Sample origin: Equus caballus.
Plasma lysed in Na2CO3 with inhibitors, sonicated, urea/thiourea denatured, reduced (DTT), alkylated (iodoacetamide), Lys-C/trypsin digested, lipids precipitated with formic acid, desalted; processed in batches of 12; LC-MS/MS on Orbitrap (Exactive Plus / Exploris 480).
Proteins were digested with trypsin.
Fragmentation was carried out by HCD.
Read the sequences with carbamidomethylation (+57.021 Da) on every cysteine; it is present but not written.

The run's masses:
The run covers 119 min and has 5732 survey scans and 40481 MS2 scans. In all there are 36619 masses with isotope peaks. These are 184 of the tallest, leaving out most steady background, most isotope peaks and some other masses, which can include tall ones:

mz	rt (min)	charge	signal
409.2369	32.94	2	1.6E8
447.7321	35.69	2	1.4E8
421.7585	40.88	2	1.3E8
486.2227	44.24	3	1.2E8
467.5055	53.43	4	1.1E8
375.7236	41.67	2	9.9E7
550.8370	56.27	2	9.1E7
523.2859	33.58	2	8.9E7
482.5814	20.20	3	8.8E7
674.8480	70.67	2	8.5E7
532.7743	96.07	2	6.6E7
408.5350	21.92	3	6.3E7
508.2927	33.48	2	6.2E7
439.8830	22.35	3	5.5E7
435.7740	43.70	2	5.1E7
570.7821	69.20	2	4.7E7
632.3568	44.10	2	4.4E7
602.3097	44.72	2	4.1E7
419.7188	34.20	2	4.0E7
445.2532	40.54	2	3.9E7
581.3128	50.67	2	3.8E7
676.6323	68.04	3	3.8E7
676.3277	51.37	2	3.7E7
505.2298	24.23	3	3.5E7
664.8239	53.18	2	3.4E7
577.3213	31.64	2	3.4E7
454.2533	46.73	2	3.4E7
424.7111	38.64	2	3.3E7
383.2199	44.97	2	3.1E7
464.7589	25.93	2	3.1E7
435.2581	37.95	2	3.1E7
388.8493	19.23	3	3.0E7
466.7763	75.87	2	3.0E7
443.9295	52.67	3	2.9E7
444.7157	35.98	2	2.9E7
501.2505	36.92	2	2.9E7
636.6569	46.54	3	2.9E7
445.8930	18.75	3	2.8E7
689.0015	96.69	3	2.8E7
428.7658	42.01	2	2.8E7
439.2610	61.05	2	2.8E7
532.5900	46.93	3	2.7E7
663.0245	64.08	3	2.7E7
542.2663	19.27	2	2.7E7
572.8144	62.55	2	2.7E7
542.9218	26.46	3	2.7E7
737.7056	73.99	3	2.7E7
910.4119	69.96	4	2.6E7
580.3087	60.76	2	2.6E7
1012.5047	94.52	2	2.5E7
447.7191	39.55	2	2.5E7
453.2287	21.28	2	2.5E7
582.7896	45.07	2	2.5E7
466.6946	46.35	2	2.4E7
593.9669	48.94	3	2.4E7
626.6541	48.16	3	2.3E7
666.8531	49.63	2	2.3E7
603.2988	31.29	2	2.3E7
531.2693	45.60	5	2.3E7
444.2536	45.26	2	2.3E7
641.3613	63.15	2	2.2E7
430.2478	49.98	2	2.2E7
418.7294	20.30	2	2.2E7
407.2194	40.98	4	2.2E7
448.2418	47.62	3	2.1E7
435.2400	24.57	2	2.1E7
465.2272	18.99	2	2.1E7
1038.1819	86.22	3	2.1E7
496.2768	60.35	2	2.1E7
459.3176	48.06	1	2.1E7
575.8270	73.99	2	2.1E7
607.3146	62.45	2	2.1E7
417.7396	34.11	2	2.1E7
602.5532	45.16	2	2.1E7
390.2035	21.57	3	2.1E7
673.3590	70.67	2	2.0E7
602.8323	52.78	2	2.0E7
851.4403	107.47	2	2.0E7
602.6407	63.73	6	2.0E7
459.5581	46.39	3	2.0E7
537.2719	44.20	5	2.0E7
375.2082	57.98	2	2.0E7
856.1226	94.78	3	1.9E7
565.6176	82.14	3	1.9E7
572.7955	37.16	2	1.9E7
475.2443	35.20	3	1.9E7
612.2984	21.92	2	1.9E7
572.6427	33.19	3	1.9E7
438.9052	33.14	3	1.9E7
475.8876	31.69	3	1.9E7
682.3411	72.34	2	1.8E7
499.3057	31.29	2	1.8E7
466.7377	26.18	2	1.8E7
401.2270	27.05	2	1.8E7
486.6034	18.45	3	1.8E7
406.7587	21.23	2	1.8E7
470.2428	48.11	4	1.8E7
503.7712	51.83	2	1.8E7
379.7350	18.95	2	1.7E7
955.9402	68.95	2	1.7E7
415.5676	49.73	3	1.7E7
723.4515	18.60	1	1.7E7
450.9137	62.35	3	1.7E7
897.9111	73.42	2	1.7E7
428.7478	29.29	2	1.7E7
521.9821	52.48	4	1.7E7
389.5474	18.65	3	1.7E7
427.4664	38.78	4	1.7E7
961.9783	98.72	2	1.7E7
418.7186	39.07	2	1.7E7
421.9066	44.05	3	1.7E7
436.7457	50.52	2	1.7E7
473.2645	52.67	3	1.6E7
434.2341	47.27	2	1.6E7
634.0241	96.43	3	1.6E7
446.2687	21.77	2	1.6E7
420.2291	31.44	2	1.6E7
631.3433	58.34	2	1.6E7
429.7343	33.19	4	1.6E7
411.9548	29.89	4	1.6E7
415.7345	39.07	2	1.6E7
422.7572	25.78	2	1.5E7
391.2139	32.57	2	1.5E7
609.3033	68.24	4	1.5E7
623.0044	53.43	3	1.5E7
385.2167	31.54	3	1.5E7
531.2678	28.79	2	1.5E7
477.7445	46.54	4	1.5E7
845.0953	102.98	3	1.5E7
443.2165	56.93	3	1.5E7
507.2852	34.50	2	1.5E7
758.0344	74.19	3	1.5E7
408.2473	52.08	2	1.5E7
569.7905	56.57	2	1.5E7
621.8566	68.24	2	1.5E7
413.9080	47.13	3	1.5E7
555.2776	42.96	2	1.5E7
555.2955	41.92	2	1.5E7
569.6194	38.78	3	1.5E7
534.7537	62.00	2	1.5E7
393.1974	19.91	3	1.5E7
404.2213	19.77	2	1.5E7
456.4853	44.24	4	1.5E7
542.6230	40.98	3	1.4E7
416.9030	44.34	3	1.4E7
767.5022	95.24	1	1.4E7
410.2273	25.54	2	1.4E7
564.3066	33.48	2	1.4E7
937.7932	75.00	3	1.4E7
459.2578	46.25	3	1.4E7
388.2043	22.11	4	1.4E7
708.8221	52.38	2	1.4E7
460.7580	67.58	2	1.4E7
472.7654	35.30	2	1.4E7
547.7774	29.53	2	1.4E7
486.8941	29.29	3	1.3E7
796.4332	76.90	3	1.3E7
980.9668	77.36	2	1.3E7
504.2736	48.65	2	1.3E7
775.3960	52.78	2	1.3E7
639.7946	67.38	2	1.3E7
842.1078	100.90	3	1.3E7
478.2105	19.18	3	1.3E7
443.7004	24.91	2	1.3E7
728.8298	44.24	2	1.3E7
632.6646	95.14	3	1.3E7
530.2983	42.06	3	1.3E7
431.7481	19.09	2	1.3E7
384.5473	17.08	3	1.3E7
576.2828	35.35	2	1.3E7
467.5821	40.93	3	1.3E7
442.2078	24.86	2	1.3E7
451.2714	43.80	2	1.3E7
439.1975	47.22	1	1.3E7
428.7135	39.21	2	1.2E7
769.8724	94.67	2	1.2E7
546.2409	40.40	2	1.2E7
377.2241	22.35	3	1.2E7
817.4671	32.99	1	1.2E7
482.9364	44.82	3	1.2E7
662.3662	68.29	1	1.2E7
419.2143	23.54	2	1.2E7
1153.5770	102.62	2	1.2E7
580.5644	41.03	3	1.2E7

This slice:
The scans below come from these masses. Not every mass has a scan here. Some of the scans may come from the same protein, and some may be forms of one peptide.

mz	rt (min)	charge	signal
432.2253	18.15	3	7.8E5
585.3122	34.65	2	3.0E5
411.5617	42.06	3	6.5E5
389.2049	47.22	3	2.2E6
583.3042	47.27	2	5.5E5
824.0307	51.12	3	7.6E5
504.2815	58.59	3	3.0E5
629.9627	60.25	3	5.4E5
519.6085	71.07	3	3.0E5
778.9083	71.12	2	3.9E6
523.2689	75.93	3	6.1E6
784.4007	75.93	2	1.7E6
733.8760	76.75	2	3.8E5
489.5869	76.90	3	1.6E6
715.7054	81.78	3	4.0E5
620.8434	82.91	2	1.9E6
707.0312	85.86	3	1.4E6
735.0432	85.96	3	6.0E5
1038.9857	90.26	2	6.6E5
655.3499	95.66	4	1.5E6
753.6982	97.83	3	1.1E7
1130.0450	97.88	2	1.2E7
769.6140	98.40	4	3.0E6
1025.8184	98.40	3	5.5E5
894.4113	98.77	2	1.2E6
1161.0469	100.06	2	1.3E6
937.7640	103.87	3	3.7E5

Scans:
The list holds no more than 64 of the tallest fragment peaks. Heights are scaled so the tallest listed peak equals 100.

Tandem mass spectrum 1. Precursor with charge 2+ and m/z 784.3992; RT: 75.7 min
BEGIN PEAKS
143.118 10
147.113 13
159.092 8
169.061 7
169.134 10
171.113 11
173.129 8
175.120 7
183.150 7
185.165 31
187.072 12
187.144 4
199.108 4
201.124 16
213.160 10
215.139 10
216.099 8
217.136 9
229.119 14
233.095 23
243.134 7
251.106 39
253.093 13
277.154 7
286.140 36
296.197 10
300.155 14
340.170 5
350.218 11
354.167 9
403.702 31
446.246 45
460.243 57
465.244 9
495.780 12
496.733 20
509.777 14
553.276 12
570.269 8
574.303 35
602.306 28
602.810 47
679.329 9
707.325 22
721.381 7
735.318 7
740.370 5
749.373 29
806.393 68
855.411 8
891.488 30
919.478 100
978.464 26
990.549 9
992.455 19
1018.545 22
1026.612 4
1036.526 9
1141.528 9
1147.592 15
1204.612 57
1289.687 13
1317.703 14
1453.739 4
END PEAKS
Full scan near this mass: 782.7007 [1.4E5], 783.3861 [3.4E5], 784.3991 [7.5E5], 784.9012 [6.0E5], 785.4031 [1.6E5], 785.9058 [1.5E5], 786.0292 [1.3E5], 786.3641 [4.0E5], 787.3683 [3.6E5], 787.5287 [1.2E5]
Likeliest peptide: VIHDHFGIVEGLMT 0.99
Protein: Glyceraldehyde-3-phosphate dehydrogenase (GAPDH, A0A9L0SCR2)
Assigned peaks:
143.118  int(GI-CO)
169.061  int(EG-H2O)
171.113  int(GI)
185.165  a2
187.072  int(EG)
201.124  int(VE-CO)
213.160  b2
229.119  int(VE)
233.095  y2-H2O
251.106  y2
253.093  int(HD)
286.140  int(VEG)
300.155  int(EGL)
350.218  b3
403.702  b7++
460.243  b8++
465.244  b4
509.777  b9++
574.303  b10++
602.306  b5
602.810  b11++
721.381  a6
749.373  b6
806.393  b7
891.488  a8
919.478  b8
990.549  a9
1018.545  b9
1147.592  b10
1204.612  b11
1317.703  b12

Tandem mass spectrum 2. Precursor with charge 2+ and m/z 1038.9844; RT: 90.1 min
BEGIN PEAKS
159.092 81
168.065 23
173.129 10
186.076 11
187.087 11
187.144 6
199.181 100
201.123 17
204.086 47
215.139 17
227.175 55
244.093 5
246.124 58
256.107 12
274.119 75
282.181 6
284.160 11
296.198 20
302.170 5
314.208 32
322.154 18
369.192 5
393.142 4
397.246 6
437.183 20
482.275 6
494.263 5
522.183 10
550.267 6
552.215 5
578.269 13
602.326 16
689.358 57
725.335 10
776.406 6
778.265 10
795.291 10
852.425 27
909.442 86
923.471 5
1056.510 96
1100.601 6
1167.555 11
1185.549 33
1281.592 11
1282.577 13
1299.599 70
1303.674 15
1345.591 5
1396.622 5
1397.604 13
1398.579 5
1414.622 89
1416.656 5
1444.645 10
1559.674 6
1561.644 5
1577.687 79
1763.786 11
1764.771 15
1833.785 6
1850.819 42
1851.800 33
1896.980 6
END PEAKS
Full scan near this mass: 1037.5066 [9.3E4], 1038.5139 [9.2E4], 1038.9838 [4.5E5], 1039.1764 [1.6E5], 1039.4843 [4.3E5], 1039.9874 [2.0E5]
Likeliest peptide: LISWYDNEFGYSNRVVD 0.99
Protein: Glyceraldehyde-3-phosphate dehydrogenase (GAPDH, A0A9L0SCR2)
Assigned peaks:
159.092  imm(W)
173.129  int(IS-CO)
199.181  a2
201.123  int(IS)
227.175  b2
244.093  int(NE)
246.124  int(SW-CO)
256.107  int(SW-H2O)
274.119  int(SW)
296.198  b3-H2O
314.208  b3
393.142  int(YDN)
437.183  int(SWY)
482.275  b4-H2O
522.183  int(YDNE)
550.267  int(ISWY)
602.326  y5
689.358  y6
852.425  y7
909.442  y8
1056.510  y9
1185.549  y10
1281.592  y11-H2O
1282.577  y11-NH3
1299.599  y11
1396.622  y12-H2O
1397.604  y12-NH3
1414.622  y12
1559.674  y13-H2O
1577.687  y13
1833.785  y15-NH3

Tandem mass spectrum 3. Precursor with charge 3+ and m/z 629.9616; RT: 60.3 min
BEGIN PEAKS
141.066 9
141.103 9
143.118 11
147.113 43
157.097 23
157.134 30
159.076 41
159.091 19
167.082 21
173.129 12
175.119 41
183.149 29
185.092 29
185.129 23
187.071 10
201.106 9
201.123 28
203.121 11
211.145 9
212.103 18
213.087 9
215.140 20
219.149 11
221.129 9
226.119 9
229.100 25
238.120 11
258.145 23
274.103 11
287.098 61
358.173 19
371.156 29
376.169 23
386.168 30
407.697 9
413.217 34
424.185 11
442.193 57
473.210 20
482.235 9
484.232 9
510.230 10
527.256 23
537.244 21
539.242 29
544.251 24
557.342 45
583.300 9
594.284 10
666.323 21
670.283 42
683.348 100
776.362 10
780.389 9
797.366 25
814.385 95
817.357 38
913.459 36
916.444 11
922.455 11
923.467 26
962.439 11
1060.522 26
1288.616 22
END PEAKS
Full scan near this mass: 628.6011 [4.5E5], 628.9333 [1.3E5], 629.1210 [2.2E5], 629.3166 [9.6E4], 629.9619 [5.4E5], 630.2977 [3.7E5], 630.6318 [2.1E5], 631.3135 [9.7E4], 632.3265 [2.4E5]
Likeliest peptide: SAPSADAPMFVMGVNHEK 0.99
Protein: Glyceraldehyde-3-phosphate dehydrogenase (GAPDH, A0A9L0SCR2)
Assigned peaks:
141.066  b2-H2O
147.113  y1
159.076  b2
238.120  b3-H2O
258.145  y2-H2O
274.103  int(SAD)
371.156  int(PSAD)
376.169  int(PMF)
407.697  y7++
413.217  y3
442.193  int(PSADA)
510.230  y4-NH3
527.256  y4
666.323  y6-NH3
683.348  y6
797.366  y7-NH3
814.385  y7
913.459  y8
1060.522  y9
1288.616  y11

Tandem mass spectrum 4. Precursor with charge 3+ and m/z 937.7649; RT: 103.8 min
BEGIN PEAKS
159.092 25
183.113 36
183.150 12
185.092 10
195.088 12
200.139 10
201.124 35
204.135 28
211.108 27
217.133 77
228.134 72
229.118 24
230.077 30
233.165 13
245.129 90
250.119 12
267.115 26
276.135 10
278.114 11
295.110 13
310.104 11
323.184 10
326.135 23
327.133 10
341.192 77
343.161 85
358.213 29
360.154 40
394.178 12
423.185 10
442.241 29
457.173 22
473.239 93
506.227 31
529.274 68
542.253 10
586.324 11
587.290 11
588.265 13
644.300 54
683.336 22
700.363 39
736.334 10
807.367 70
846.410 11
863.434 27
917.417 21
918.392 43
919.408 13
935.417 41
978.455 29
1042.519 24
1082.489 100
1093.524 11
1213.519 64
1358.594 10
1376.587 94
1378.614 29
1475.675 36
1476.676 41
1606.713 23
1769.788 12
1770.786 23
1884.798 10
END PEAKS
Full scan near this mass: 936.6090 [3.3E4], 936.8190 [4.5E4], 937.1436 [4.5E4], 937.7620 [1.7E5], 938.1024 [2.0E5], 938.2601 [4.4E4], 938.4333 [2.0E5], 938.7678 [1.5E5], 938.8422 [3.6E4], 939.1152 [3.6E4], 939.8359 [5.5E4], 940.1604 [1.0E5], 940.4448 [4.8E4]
Likeliest peptide: INDPFIDLNYMVYMFQYDSTHGK 0.99
Protein: Glyceraldehyde-3-phosphate dehydrogenase (GAPDH, A0A9L0SCR2)
Assigned peaks:
195.088  int(HG)
200.139  a2
201.124  int(ID-CO)
204.135  y2
211.108  b2-NH3
217.133  int(PF-CO)
228.134  b2
229.118  int(ID)
230.077  int(ND)
245.129  int(PF)
250.119  int(NY-CO)
267.115  int(YM-CO)
276.135  int(FQ)
278.114  int(NY)
295.110  int(YM)
323.184  y3-H2O
326.135  b3-NH3
341.192  y3
343.161  b3
358.213  int(PFI)
360.154  int(DPF)
394.178  int(YMV)
423.185  b4-NH3
442.241  y4
473.239  int(DPFI)
506.227  int(DLNY)
529.274  y5
586.324  int(PFIDL)
587.290  b5
644.300  y6
683.336  b6-NH3
700.363  b6
807.367  y7
917.417  y8-H2O
918.392  y8-NH3
935.417  y8
1042.519  b9
1082.489  y9
1213.519  y10
1358.594  y11-H2O
1376.587  y11
1475.675  y12
1476.676  y12 13C
1606.713  y13
1769.788  y14
1770.786  y14 13C

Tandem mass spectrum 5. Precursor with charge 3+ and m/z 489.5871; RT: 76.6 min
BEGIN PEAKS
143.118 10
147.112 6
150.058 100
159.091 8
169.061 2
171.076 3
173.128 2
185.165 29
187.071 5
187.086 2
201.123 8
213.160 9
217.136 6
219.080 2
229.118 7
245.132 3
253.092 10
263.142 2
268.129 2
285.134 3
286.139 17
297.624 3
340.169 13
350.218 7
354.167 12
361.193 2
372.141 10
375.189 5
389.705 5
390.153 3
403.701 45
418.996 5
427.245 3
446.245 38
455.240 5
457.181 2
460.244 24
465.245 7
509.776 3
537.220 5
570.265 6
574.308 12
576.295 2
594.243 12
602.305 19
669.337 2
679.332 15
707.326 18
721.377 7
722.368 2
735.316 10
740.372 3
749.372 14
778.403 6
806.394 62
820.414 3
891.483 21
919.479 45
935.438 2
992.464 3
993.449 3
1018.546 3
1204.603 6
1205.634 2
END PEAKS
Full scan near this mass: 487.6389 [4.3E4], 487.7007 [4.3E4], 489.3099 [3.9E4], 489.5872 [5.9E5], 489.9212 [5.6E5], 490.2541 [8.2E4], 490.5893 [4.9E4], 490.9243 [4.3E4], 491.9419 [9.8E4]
Against scan 1, this peptide measures about 101.04 Da lighter. Recurring here: scan 1's b6, b7, b7++, b8, b8++, b9, b9++ and b11. Moved by the same mass: scan 1's y2 to 150.058 (y1 here).
Likeliest peptide: VIHDHFGIVEGLM 0.99
Protein: Glyceraldehyde-3-phosphate dehydrogenase (GAPDH, A0A9L0SCR2)
Assigned peaks:
150.058  y1
169.061  int(EG-H2O)
185.165  a2
187.071  int(EG)
201.123  int(VE-CO)
213.160  b2
229.118  int(VE)
245.132  y2-H2O
253.092  int(HD)
263.142  y2
268.129  int(VEG-H2O)
285.134  int(HF)
286.139  int(VEG)
350.218  b3
375.189  b6++
390.153  int(HDH)
403.701  b7++
455.240  int(HFGI)
457.181  int(DHFG)
460.244  b8++
465.245  b4
509.776  b9++
537.220  int(HDHF)
574.308  a5
602.305  b5
721.377  a6
749.372  b6
778.403  a7
806.394  b7
891.483  a8
919.479  b8
1018.546  b9
1204.603  b11

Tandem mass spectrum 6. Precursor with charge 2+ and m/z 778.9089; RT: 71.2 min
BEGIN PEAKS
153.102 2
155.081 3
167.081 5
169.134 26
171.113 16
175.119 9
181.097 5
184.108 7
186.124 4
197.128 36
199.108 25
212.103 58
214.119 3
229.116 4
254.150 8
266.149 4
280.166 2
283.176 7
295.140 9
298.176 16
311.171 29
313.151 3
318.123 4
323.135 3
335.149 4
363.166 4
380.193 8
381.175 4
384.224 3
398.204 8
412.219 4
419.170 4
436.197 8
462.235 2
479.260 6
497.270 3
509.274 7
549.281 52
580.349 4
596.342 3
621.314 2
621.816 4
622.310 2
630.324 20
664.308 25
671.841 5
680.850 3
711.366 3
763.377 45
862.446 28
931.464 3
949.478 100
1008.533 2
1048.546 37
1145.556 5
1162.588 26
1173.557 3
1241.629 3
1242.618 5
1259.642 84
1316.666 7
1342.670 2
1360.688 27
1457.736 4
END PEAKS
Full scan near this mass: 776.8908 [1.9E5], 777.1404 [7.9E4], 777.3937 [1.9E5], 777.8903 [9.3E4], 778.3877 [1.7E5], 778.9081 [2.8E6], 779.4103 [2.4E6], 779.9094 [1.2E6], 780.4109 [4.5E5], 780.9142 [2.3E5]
Likeliest peptide: VPTPNVSVVDLTCR 0.99
Protein: Glyceraldehyde-3-phosphate dehydrogenase (GAPDH, A0A9L0SCR2)
Assigned peaks:
169.134  a2
171.113  int(PT-CO)
175.119  y1
181.097  int(PT-H2O)
184.108  int(PN-CO)
186.124  int(NV-CO)
197.128  b2
199.108  int(PT)
212.103  int(PN)
214.119  int(NV)
229.116  int(DL)
280.166  b3-H2O
295.140  int(TPN-H2O)
298.176  b3
311.171  int(PNV)
313.151  int(TPN)
318.123  y2-NH3
335.149  y2
398.204  int(PNVS)
412.219  int(TPNV)
419.170  y3-NH3
436.197  y3
497.270  int(PNVSV)
509.274  b5
549.281  y4
596.342  int(PNVSVV)
621.314  y11-H2O++
621.816  y11-NH3++
630.324  y11++
664.308  y5
671.841  y12-H2O++
680.850  y12++
763.377  y6
862.446  y7
931.464  y8-H2O
949.478  y8
1008.533  b10
1048.546  y9
1145.556  y10-NH3
1162.588  y10
1241.629  y11-H2O
1242.618  y11-NH3
1259.642  y11
1342.670  y12-H2O
1360.688  y12
1457.736  y13

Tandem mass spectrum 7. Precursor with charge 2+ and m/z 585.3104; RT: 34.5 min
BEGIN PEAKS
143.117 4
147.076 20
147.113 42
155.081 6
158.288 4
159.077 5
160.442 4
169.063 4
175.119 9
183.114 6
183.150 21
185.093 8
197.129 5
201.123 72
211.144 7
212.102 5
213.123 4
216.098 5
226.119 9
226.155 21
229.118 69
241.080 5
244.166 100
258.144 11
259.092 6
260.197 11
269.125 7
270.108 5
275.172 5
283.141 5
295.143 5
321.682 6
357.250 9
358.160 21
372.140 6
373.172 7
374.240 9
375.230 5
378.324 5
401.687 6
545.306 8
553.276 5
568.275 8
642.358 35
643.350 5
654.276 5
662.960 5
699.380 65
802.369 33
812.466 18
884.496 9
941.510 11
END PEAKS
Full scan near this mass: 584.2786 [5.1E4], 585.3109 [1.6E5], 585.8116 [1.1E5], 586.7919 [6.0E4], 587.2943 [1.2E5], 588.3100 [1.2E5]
Likeliest peptide: VEELGPGNVQK 0.99
Protein: Mitochondrial carrier homolog 2 (MTCH2, A0A9L0SNN1)
Assigned peaks:
147.113  y1
155.081  int(GP)
201.123  a2
212.102  int(GPG)
229.118  b2
258.144  y2-NH3
259.092  int(EE)
269.125  int(PGN)
275.172  y2
321.682  y6++
358.160  b3
374.240  y3
545.306  y5
642.358  y6
699.380  y7
812.466  y8
941.510  y9

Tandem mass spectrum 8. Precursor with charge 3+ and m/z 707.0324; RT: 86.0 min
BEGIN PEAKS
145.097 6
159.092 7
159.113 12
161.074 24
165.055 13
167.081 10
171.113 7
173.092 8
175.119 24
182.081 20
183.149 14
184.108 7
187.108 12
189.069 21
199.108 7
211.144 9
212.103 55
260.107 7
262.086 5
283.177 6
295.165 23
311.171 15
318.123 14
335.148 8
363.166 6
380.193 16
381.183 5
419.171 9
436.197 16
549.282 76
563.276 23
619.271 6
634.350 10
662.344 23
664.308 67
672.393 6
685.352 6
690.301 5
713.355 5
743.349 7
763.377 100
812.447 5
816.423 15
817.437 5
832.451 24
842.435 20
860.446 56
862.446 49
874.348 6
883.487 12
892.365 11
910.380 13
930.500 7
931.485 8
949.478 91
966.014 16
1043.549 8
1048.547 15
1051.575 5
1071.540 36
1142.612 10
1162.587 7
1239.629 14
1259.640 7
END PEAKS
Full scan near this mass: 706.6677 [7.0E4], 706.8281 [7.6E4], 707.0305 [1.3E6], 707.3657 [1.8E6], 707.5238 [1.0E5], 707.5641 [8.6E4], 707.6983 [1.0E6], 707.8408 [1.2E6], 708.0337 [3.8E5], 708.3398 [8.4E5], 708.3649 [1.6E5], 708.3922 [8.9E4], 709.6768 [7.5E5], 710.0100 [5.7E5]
Against scan 6, the neutral mass is about 562.27 Da heavier. Shared peaks include scan 6's y4, y5, y6, y7, y8, y9, y10 and y11. Shifted by that mass: scan 6's b3 to 860.446 (b8 here), b5 to 1071.540 (b10 here).
Likeliest peptide: GMAFRVPTPNVSVVDLTCR 0.99
Protein: Glyceraldehyde-3-phosphate dehydrogenase (GAPDH, A0A9L0SCR2)
Assigned peaks:
159.113  int(VS-CO)
161.074  a2
171.113  int(PT-CO)
175.119  y1
184.108  int(PN-CO)
187.108  int(VS)
189.069  b2
199.108  int(PT)
212.103  int(PN)
260.107  b3
262.086  int(TC)
311.171  int(PNV)
318.123  y2-NH3
335.148  y2
419.171  y3-NH3
436.197  y3
549.282  y4
563.276  b5
634.350  a6
662.344  b6
664.308  y5
763.377  y6
832.451  a8
860.446  b8
862.446  y7
930.500  y16++
949.478  y8
966.014  y17++
1043.549  a10
1048.547  y9
1071.540  b10
1162.587  y10
1239.629  b12-H2O
1259.640  y11

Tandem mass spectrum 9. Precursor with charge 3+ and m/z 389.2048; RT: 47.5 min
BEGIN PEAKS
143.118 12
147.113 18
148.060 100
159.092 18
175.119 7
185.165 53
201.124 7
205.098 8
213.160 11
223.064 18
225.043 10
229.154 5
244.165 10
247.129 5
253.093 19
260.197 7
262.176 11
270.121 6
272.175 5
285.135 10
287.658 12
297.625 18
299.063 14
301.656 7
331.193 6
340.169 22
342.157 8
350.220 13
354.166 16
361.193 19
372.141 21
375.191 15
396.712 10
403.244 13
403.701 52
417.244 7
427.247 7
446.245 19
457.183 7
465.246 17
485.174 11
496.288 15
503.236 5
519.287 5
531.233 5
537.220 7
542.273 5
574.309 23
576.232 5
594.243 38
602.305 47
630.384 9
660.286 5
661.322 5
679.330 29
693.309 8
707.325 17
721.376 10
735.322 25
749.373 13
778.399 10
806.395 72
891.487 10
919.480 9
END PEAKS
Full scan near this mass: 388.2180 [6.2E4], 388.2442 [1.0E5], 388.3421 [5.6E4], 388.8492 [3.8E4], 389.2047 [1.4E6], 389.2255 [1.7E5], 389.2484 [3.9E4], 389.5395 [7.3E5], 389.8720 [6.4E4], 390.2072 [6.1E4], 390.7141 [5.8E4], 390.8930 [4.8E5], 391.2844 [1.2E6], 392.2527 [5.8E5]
Compared with scan 5, this peptide measures about 301.15 Da lighter. Recurring here: that scan's b3, b4, b5, b6, b6++, b7, b7++ and b8.
Likeliest peptide: VIHDHFGIVE 0.99
Protein: Glyceraldehyde-3-phosphate dehydrogenase (GAPDH, A0A9L0SCR2)
Assigned peaks:
148.060  y1
185.165  a2
205.098  int(FG)
213.160  b2
247.129  y2
253.093  int(HD)
285.135  int(HF)
301.656  b5++
342.157  int(HFG)
350.220  b3
375.191  b6++
403.701  b7++
457.183  int(DHFG)
465.246  b4
503.236  int(IHDH)
537.220  int(HDHF)
574.309  a5
602.305  b5
721.376  a6
749.373  b6
778.399  a7
806.395  b7
891.487  a8
919.480  b8

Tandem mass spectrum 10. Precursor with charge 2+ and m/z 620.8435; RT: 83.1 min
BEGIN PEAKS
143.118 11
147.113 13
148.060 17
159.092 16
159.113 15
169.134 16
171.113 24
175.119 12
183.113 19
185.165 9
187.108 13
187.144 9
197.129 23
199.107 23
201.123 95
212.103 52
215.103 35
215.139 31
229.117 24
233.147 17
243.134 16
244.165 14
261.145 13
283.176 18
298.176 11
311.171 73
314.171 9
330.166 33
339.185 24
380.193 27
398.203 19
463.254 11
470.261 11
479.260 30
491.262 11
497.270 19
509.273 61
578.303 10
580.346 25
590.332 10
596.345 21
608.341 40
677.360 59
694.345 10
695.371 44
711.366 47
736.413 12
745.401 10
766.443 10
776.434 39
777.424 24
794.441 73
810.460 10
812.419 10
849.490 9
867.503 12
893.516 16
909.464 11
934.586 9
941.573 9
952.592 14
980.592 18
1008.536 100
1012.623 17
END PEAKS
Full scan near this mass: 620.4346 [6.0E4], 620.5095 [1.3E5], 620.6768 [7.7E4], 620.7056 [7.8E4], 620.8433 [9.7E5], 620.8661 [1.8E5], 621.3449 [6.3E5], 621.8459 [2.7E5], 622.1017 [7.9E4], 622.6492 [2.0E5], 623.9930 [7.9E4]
Compared with scan 6, the neutral mass is about 316.13 Da lighter. Recurring here: that scan's b2, b3, b5 and b10. Shifted by that mass: that scan's y4 to 233.147 (y2 here).
Likeliest peptide: VPTPNVSVVDLT 0.98
Protein: Glyceraldehyde-3-phosphate dehydrogenase (GAPDH, A0A9L0SCR2)
Assigned peaks:
169.134  a2
197.129  b2
215.139  y2-H2O
233.147  y2
298.176  b3
311.171  int(PNV)
314.171  int(VVD)
330.166  y3-H2O
398.203  int(PNVS)
491.262  b5-H2O
497.270  int(PNVSV)
509.273  b5
580.346  a6
590.332  b6-H2O
608.341  b6
677.360  b7-H2O
695.371  b7
766.443  a8
776.434  b8-H2O
794.441  b8
893.516  b9
1008.536  b10

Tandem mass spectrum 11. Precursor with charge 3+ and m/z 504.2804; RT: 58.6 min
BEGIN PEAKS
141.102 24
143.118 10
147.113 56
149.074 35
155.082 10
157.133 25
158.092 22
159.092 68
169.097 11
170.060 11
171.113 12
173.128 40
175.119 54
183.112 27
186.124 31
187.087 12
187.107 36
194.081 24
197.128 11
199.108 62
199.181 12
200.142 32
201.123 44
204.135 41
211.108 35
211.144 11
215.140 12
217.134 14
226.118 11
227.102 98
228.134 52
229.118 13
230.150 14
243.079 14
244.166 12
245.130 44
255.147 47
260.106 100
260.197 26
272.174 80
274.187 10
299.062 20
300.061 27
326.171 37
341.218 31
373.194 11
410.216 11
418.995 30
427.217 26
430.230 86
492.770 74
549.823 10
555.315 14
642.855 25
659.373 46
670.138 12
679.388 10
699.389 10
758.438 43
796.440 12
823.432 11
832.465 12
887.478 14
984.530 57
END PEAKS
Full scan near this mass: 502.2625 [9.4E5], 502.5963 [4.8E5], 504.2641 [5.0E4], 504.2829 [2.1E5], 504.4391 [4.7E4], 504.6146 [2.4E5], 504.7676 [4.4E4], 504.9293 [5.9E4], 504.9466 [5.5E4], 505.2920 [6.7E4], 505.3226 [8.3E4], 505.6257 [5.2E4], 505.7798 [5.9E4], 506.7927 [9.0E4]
Likeliest peptide: VQWLPEVTKPEGK 0.98
Protein: RB binding protein 7, chromatin remodeling factor (RBBP7, A0A5F5Q0H4)
Assigned peaks:
147.113  y1
159.092  imm(W)
186.124  y2-H2O
187.107  y2-NH3
200.142  a2
204.135  y2
211.108  b2-NH3
228.134  b2
326.171  int(PEV)
427.217  int(PEVT)
430.230  y4
492.770  y9++
555.315  int(PEVTK)
659.373  y6
758.438  y7
887.478  y8
984.530  y9

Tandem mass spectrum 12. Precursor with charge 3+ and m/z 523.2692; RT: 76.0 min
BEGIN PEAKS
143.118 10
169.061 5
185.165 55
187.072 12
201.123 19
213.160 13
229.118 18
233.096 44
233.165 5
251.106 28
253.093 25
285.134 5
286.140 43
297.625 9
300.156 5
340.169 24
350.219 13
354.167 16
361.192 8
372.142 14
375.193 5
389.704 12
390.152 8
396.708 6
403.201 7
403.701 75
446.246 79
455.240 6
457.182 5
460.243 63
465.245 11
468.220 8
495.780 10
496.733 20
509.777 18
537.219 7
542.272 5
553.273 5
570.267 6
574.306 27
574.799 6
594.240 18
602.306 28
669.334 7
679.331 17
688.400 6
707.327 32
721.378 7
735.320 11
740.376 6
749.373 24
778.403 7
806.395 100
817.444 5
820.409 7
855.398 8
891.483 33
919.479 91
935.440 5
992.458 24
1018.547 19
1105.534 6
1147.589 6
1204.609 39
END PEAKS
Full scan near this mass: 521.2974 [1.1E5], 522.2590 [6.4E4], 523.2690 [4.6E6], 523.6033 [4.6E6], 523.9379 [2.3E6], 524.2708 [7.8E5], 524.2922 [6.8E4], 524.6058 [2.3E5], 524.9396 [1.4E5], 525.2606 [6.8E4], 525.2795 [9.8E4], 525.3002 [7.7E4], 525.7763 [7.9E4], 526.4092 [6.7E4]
The same neutral mass as scan 1, in a different charge state and at about the same time. The peaks in common include scan 1's b7++, b8, b8++, b9, b9++, b10, b11 and y2.
Likeliest peptide: VIHDHFGIVEGLMT 0.99
Protein: Glyceraldehyde-3-phosphate dehydrogenase (GAPDH, A0A9L0SCR2)
Assigned peaks:
169.061  int(EG-H2O)
185.165  a2
187.072  int(EG)
201.123  int(VE-CO)
213.160  b2
229.118  int(VE)
233.096  y2-H2O
251.106  y2
253.093  int(HD)
285.134  int(HF)
286.140  int(VEG)
300.156  int(EGL)
350.219  b3
375.193  b6++
390.152  int(HDH)
403.201  y4-H2O
403.701  b7++
455.240  int(HFGI)
457.182  int(DHFG)
460.243  b8++
465.245  b4
509.777  b9++
537.219  int(HDHF)
574.306  a5
602.306  b5
721.378  a6
749.373  b6
778.403  a7
806.395  b7
891.483  a8
919.479  b8
1018.547  b9
1147.589  b10
1204.609  b11

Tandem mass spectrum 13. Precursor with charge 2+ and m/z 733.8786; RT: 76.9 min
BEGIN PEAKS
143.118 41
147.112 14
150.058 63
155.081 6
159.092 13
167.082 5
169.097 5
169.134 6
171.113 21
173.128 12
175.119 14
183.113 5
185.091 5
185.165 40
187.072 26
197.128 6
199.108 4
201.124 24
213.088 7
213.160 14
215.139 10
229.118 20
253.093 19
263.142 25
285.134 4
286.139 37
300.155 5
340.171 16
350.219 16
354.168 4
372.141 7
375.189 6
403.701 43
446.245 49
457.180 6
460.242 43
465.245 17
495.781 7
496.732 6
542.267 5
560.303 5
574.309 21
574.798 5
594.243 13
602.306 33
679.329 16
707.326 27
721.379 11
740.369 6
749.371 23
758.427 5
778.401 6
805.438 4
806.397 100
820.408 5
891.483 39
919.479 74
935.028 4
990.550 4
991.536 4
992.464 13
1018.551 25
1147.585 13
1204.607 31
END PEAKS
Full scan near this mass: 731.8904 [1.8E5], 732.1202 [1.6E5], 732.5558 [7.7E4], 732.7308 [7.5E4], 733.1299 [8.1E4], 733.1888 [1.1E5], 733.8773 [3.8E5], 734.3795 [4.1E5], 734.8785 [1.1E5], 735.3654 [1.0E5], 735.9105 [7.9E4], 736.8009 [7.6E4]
The same neutral mass as scan 5, at another charge and at about the same time. The peaks in common include that scan's b7, b7++, b8, b8++, b9, b11, y1 and y2.
Likeliest peptide: VIHDHFGIVEGLM 0.99
Protein: Glyceraldehyde-3-phosphate dehydrogenase (GAPDH, A0A9L0SCR2)
Assigned peaks:
143.118  int(GI-CO)
150.058  y1
171.113  int(GI)
185.165  a2
187.072  int(EG)
201.124  int(VE-CO)
213.160  b2
229.118  int(VE)
253.093  int(HD)
263.142  y2
285.134  int(HF)
286.139  int(VEG)
300.155  int(EGL)
350.219  b3
375.189  b6++
403.701  b7++
457.180  int(DHFG)
460.242  b8++
465.245  b4
574.309  a5
602.306  b5
721.379  a6
749.371  b6
778.401  a7
806.397  b7
891.483  a8
919.479  b8
990.550  a9
1018.551  b9
1147.585  b10
1204.607  b11

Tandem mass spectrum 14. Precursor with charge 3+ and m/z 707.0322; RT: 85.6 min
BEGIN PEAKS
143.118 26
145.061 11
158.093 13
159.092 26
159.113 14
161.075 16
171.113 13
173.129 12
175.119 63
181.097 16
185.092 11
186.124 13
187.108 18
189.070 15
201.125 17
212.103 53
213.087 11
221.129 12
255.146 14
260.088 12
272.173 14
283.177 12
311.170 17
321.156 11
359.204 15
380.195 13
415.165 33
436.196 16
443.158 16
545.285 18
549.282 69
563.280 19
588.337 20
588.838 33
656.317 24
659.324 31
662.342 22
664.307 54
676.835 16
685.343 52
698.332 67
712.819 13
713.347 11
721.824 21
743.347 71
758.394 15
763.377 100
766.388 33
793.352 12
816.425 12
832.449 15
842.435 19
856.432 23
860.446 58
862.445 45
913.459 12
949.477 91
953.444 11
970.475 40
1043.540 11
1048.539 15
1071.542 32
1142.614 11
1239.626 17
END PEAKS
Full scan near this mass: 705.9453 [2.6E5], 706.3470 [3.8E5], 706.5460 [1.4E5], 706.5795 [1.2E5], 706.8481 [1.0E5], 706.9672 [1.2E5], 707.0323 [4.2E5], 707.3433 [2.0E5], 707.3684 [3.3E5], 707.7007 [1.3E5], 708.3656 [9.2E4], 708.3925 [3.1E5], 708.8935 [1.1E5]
Same precursor as scan 8 and at about the same time. Recurring here: scan 8's y1, y3, y4, y5, y6, y7, y8 and y9.
Likeliest peptide: GMAFRVPTPNVSVVDLTCR 0.99
Protein: Glyceraldehyde-3-phosphate dehydrogenase (GAPDH, A0A9L0SCR2)
Assigned peaks:
158.093  y1-NH3
159.113  int(VS-CO)
161.075  a2
175.119  y1
187.108  int(VS)
189.070  b2
212.103  int(PN)
311.170  int(PNV)
436.196  y3
549.282  y4
563.280  b5
662.342  b6
664.307  y5
763.377  y6
832.449  a8
842.435  b16++
860.446  b8
862.445  y7
949.477  y8
1043.540  a10
1048.539  y9
1071.542  b10
1239.626  b12-H2O

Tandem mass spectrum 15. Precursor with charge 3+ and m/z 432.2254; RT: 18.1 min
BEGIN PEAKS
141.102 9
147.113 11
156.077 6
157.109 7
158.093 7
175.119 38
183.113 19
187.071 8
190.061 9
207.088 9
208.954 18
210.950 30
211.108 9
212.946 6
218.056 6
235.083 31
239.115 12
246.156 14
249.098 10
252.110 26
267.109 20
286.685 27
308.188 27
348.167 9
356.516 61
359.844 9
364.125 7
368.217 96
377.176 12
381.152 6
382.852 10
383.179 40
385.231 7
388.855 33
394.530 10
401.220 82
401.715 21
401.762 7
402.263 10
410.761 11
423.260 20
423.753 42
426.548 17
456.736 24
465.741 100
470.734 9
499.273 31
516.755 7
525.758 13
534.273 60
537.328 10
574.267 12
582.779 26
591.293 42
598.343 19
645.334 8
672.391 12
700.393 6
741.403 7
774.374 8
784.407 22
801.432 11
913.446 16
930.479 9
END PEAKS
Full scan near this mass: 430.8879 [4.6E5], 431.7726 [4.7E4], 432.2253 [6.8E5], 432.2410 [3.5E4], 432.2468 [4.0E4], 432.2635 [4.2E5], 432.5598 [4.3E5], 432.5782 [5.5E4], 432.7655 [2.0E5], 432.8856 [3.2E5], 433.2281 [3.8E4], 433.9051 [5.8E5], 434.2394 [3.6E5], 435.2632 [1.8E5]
Likeliest peptide: INHEGEVNRAR 0.99
Protein: RB binding protein 7, chromatin remodeling factor (RBBP7, A0A5F5Q0H4)
Assigned peaks:
157.109  y1-H2O
158.093  y1-NH3
175.119  y1
187.071  int(EG)
211.108  b2-NH3
239.115  int(HE-CO)
246.156  y2
249.098  int(HE-H2O)
252.110  int(NH)
267.109  int(HE)
308.188  y5++
348.167  b3-NH3
356.516  y9+++
381.152  int(NHE)
385.231  y3-NH3
394.530  y10+++
401.220  y7++
426.548  precursor-NH3+++
456.736  y8-H2O++
465.741  y8++
499.273  y4-NH3
525.758  y9-NH3++
534.273  y9++
582.779  y10-NH3++
591.293  y10++
598.343  y5-NH3
784.407  y7-NH3
801.432  y7
913.446  y8-NH3
930.479  y8

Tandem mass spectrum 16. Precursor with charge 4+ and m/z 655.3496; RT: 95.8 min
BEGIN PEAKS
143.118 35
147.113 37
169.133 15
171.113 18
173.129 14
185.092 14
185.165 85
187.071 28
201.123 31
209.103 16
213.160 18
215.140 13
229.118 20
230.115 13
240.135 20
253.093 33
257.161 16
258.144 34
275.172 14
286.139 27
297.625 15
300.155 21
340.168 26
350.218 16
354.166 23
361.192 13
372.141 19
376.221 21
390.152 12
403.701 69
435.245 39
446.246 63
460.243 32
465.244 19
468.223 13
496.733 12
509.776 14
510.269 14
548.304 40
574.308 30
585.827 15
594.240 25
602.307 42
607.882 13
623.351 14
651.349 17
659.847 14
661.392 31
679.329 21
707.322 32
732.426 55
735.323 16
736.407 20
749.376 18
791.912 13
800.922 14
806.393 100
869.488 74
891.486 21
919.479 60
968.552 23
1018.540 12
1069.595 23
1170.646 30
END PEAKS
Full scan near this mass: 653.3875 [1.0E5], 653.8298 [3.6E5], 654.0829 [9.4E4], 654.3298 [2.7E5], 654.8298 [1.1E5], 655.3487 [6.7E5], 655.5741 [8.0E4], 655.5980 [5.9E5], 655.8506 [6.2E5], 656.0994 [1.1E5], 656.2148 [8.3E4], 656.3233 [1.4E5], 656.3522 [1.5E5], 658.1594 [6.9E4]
Against scan 12, this peptide measures about 1050.58 Da heavier. Recurring here: that scan's b5, b6, b7, b7++, b8, b8++, b9 and b9++.
Likeliest peptide: VIHDHFGIVEGLMTTVHAITATQK 0.99
Protein: Glyceraldehyde-3-phosphate dehydrogenase (GAPDH, A0A9L0SCR2)
Assigned peaks:
143.118  int(GI-CO)
147.113  y1
171.113  int(GI)
173.129  int(TV-CO)
185.165  a2
187.071  int(EG)
201.123  int(TV)
209.103  int(HA)
213.160  b2
215.140  int(IT)
229.118  int(VE)
230.115  int(TQ)
253.093  int(HD)
257.161  y2-H2O
258.144  y2-NH3
275.172  y2
286.139  int(VEG)
300.155  int(EGL)
350.218  b3
376.221  y3
390.152  int(HDH)
403.701  b7++
435.245  y8++
460.243  b8++
465.244  b4
509.776  b9++
548.304  y5
574.308  b10++
585.827  y11++
602.307  b5
651.349  y12++
661.392  y6
732.426  y7
736.407  y14++
749.376  b6
791.912  y15-H2O++
800.922  y15++
806.393  b7
869.488  y8
891.486  a8
919.479  b8
968.552  y9
1018.540  b9
1069.595  y10
1170.646  y11

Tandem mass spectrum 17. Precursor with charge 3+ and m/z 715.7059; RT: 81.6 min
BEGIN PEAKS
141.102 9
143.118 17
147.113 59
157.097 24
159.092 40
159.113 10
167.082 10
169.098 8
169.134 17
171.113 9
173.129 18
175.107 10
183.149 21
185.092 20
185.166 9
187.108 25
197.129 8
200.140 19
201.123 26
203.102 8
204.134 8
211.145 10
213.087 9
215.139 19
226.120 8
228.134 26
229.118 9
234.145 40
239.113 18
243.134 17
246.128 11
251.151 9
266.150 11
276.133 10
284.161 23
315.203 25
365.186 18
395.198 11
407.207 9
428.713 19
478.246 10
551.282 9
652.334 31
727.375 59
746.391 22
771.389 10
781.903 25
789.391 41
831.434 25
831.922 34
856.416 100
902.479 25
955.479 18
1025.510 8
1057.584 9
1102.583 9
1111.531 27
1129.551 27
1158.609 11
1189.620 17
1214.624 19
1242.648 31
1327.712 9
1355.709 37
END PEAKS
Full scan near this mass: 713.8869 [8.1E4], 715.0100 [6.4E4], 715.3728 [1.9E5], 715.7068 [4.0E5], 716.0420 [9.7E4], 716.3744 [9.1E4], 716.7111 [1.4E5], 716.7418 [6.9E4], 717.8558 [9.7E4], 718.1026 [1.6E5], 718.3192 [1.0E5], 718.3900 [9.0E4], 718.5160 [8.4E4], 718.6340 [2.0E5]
Likeliest peptide: no confident match

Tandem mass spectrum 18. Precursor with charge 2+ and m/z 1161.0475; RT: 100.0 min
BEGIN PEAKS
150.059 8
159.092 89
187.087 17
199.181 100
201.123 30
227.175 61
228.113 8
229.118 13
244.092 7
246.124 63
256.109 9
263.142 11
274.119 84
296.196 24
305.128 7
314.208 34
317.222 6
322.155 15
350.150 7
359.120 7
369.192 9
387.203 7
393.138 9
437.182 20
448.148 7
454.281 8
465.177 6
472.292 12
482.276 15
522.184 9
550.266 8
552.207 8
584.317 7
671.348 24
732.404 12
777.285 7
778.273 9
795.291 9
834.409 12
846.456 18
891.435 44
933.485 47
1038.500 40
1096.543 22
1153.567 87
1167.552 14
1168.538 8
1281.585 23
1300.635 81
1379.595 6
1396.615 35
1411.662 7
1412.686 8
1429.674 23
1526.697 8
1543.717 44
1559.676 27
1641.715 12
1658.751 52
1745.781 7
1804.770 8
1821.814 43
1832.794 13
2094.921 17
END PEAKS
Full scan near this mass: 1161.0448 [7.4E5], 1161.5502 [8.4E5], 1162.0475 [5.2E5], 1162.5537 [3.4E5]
Against scan 2, the neutral mass is about 244.13 Da heavier. Recurring here: scan 2's b2 and b3. Moved by the same mass: that scan's y5 to 846.456 (y7 here), y6 to 933.485 (y8 here), y7 to 1096.543 (y9 here), y8 to 1153.567 (y10 here), y9 to 1300.635 (y11 here).
Likeliest peptide: LISWYDNEFGYSNRVVDLM 0.99
Protein: Glyceraldehyde-3-phosphate dehydrogenase (GAPDH, A0A9L0SCR2)
Assigned peaks:
150.059  y1
159.092  imm(W)
199.181  a2
201.123  int(IS)
227.175  b2
229.118  int(DL)
244.092  int(NE)
246.124  int(SW-CO)
256.109  int(SW-H2O)
263.142  y2
274.119  int(SW)
296.196  b3-H2O
314.208  b3
322.155  int(WY-CO)
350.150  int(WY)
359.120  int(DNE)
369.192  int(ISW-H2O)
387.203  int(ISW)
393.138  int(YDN)
437.182  int(SWY)
465.177  int(WYD)
482.276  b4-H2O
522.184  int(YDNE)
550.266  int(ISWY)
552.207  int(SWYD)
732.404  y6
846.456  y7
933.485  y8
1096.543  y9
1153.567  y10
1168.538  b9
1300.635  y11
1411.662  y12-H2O
1429.674  y12
1526.697  y13-NH3
1543.717  y13
1641.715  y14-NH3
1658.751  y14
1745.781  b14
1804.770  y15-NH3
1821.814  y15
2094.921  y17

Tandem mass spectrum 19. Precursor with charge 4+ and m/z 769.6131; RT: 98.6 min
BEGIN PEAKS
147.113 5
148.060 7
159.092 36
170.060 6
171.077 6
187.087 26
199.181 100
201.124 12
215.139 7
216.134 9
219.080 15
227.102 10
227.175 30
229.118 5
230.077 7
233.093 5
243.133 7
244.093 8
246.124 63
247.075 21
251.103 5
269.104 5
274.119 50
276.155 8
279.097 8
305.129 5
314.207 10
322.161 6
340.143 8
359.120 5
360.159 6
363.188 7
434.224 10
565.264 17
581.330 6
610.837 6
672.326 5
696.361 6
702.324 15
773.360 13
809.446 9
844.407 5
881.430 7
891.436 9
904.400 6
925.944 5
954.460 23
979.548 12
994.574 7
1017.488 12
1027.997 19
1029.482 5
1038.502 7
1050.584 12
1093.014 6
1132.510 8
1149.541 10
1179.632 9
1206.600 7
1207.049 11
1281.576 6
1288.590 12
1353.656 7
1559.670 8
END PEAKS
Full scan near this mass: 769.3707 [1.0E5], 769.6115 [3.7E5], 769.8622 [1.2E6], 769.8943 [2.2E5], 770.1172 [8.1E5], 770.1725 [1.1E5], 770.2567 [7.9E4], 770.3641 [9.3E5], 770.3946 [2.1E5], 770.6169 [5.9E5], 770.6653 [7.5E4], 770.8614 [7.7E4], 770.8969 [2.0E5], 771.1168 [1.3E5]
Against scan 18, this peptide measures about 754.34 Da heavier. The peaks in common include that scan's b2 and b3. Moved by the same mass: that scan's y1 to 904.400 (y8 here), y2 to 1017.488 (y9 here).
Likeliest peptide: LISWYDNEFGYSNRVVDLMAHMASKE 0.99
Protein: Glyceraldehyde-3-phosphate dehydrogenase (GAPDH, A0A9L0SCR2)
Assigned peaks:
148.060  y1
159.092  imm(W)
199.181  a2
201.124  int(IS)
216.134  int(SK)
227.175  b2
229.118  int(DL)
230.077  int(DN)
233.093  int(YS-H2O)
244.093  int(NE)
246.124  int(SW-CO)
251.103  int(YS)
269.104  int(HM)
274.119  int(SW)
276.155  y2
279.097  int(YD)
314.207  b3
340.143  int(MAH)
359.120  int(DNE)
360.159  int(DLM)
363.188  y3
434.224  y4
565.264  y5
702.324  y6
773.360  y7
904.400  y8
925.944  y16++
954.460  y17++
1017.488  y9
1027.997  y18++
1132.510  y10
1149.541  y20++
1207.049  y21++
1288.590  y22++

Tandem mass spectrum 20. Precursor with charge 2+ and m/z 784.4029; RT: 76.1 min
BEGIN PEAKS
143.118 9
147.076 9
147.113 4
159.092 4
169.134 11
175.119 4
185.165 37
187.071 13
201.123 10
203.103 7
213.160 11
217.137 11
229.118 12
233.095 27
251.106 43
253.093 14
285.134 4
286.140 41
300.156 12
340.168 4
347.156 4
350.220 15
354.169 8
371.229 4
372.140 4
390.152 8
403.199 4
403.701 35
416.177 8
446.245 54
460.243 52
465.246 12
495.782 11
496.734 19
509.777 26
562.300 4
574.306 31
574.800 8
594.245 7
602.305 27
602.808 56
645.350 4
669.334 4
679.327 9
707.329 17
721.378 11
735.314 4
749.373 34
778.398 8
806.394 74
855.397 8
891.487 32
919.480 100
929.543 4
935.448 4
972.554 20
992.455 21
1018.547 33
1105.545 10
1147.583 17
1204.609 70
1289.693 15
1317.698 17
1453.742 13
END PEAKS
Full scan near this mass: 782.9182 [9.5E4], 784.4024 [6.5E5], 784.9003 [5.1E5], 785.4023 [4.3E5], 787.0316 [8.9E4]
The same neutral mass as scan 12, in a different charge state and at about the same time. Shared peaks include that scan's b7++, b8, b8++, b9, b9++, b10, b11 and y2.
Likeliest peptide: VIHDHFGIVEGLMT 0.99
Protein: Glyceraldehyde-3-phosphate dehydrogenase (GAPDH, A0A9L0SCR2)
Assigned peaks:
185.165  a2
187.071  int(EG)
201.123  int(VE-CO)
213.160  b2
229.118  int(VE)
233.095  y2-H2O
251.106  y2
253.093  int(HD)
285.134  int(HF)
286.140  int(VEG)
300.156  int(EGL)
350.220  b3
390.152  int(HDH)
403.199  y4-H2O
403.701  b7++
460.243  b8++
465.246  b4
509.777  b9++
574.306  a5
602.305  b5
602.808  b11++
721.378  a6
749.373  b6
778.398  a7
806.394  b7
891.487  a8
919.480  b8
1018.547  b9
1147.583  b10
1204.609  b11
1289.693  a12
1317.698  b12

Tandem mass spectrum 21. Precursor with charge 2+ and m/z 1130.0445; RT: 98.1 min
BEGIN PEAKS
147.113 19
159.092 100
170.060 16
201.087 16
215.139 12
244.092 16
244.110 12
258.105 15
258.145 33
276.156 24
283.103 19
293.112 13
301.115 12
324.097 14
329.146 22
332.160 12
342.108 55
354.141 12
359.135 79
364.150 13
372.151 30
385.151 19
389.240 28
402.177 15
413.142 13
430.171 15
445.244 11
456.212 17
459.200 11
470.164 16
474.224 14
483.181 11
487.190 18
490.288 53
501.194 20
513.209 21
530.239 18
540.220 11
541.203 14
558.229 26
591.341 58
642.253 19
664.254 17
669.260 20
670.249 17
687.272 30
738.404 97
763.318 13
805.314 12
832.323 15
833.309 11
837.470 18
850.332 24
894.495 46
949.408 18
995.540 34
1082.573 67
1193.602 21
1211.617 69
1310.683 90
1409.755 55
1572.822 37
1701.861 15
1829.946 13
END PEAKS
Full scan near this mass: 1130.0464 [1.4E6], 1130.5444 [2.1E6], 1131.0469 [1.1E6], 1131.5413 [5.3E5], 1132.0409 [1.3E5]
Likeliest peptide: WGDAGAEYVVESTGVFTTLEK 0.99
Protein: Glyceraldehyde-3-phosphate dehydrogenase (GAPDH, A0A9L0SCR2)
Assigned peaks:
147.113  y1
159.092  imm(W)
201.087  int(AE)
215.139  int(TL)
244.092  int(GDA)
244.110  b2
258.145  y2-H2O
276.156  y2
293.112  int(EY)
301.115  int(GDAG)
329.146  int(AGAE)
359.135  b3
364.150  int(AEY)
389.240  y3
402.177  a4
430.171  b4
459.200  a5
487.190  b5
490.288  y4
530.239  a6
540.220  b6-H2O
558.229  b6
591.341  y5
669.260  b7-H2O
687.272  b7
738.404  y6
832.323  b8-H2O
837.470  y7
850.332  b8
894.495  y8
949.408  b9
995.540  y9
1082.573  y10
1193.602  y11-H2O
1211.617  y11
1310.683  y12
1409.755  y13
1572.822  y14
1701.861  y15

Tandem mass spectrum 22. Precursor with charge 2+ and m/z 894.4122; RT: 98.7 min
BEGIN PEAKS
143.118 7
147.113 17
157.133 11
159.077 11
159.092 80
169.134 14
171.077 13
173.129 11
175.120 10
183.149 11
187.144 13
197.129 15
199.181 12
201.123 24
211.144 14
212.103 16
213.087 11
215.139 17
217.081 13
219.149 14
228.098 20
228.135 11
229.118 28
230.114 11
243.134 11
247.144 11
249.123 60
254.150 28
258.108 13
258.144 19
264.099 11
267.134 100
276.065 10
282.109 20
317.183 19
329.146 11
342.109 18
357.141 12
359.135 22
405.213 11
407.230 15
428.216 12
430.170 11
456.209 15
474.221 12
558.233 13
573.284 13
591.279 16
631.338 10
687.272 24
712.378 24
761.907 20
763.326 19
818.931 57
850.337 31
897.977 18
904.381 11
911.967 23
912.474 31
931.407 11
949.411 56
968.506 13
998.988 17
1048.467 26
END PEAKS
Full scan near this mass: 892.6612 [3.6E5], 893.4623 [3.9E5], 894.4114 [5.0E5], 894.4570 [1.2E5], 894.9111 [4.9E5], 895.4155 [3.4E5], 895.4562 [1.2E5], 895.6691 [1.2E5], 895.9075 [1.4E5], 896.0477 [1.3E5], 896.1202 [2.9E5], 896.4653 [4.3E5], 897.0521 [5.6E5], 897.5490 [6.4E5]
Against scan 21, this peptide measures about 471.26 Da lighter. Shared peaks include that scan's b3, b4, b6, b7, b8 and b9. Shifted by that mass: that scan's y6 to 267.134 (y2 here).
Likeliest peptide: WGDAGAEYVVESTGVFT 0.99
Protein: Glyceraldehyde-3-phosphate dehydrogenase (GAPDH, A0A9L0SCR2)
Assigned peaks:
159.092  imm(W)
249.123  y2-H2O
258.108  int(GAE)
258.144  int(TGV)
267.134  y2
329.146  int(AGAE)
359.135  b3
405.213  y4-H2O
430.170  b4
558.233  b6
687.272  b7
850.337  b8
931.407  b9-H2O
949.411  b9
1048.467  b10

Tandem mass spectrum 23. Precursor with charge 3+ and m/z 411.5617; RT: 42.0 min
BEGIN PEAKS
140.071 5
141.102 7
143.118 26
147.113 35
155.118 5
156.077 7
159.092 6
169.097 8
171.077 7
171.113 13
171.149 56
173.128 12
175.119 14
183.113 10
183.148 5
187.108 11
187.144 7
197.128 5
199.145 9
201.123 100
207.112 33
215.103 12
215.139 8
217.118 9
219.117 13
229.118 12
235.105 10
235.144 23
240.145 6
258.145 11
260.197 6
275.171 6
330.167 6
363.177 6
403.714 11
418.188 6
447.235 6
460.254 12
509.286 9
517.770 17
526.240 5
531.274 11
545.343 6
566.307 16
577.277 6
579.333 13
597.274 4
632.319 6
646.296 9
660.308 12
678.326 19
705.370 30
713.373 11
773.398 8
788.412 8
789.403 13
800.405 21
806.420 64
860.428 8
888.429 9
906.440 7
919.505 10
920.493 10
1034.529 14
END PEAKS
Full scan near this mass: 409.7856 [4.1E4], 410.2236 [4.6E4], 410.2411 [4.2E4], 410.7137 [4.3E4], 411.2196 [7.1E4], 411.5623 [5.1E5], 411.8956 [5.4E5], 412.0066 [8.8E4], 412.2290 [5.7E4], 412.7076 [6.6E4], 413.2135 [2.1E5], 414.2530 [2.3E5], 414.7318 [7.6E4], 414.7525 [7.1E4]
Likeliest peptide: VVDLTCRLEK 0.99
Protein: Glyceraldehyde-3-phosphate dehydrogenase (GAPDH, A0A9L0SCR2)
Assigned peaks:
147.113  y1
171.149  a2
199.145  b2
258.145  y2-H2O
330.167  int(DLT)
403.714  y6++
418.188  int(TCR)
460.254  y7++
517.770  y8++
531.274  int(LTCR)
545.343  y4
705.370  y5
788.412  y6-H2O
806.420  y6
919.505  y7
1034.529  y8

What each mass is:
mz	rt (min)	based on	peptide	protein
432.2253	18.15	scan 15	INHEGEVNRAR	RBBP7
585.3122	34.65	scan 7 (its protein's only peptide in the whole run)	VEELGPGNVQK	MTCH2 (rests on one peptide)
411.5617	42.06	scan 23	VVDLTCRLEK	GAPDH
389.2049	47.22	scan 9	VIHDHFGIVE	GAPDH
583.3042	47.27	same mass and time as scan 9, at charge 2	VIHDHFGIVE	GAPDH
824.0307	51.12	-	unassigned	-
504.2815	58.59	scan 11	VQWLPEVTKPEGK	RBBP7
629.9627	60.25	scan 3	SAPSADAPMFVMGVNHEK	GAPDH
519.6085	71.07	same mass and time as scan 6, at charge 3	VPTPNVSVVDLTCR	GAPDH
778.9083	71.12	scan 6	VPTPNVSVVDLTCR	GAPDH
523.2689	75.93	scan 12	VIHDHFGIVEGLMT	GAPDH
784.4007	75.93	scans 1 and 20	VIHDHFGIVEGLMT	GAPDH
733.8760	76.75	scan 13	VIHDHFGIVEGLM	GAPDH
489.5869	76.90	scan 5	VIHDHFGIVEGLM	GAPDH
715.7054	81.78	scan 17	unassigned	-
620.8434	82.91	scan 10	VPTPNVSVVDLT	GAPDH
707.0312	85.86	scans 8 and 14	GMAFRVPTPNVSVVDLTCR	GAPDH
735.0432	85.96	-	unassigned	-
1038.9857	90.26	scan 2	LISWYDNEFGYSNRVVD	GAPDH
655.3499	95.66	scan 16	VIHDHFGIVEGLMTTVHAITATQK	GAPDH
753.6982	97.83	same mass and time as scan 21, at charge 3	WGDAGAEYVVESTGVFTTLEK	GAPDH
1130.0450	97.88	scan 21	WGDAGAEYVVESTGVFTTLEK	GAPDH
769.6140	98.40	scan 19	LISWYDNEFGYSNRVVDLMAHMASKE	GAPDH
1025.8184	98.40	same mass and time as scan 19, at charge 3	LISWYDNEFGYSNRVVDLMAHMASKE	GAPDH
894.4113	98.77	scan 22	WGDAGAEYVVESTGVFT	GAPDH
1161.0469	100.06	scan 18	LISWYDNEFGYSNRVVDLM	GAPDH
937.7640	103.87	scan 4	INDPFIDLNYMVYMFQYDSTHGK	GAPDH

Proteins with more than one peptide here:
- Scans 1, 2, 3, 4, 5, 6, 8, 9, 10, 12, 13, 14, 16, 18, 19, 20, 21, 22 and 23: 15 peptides of Glyceraldehyde-3-phosphate dehydrogenase (GAPDH, A0A9L0SCR2). These scans cover residues 45-67, 99-119, 134-151, 175-198, 242-263 and 322-347 of its 347 residues.
- Scans 11 and 15: 2 peptides of RB binding protein 7, chromatin remodeling factor (RBBP7, A0A5F5Q0H4). These scans cover residues 90-102 and 164-174 of its 469 residues.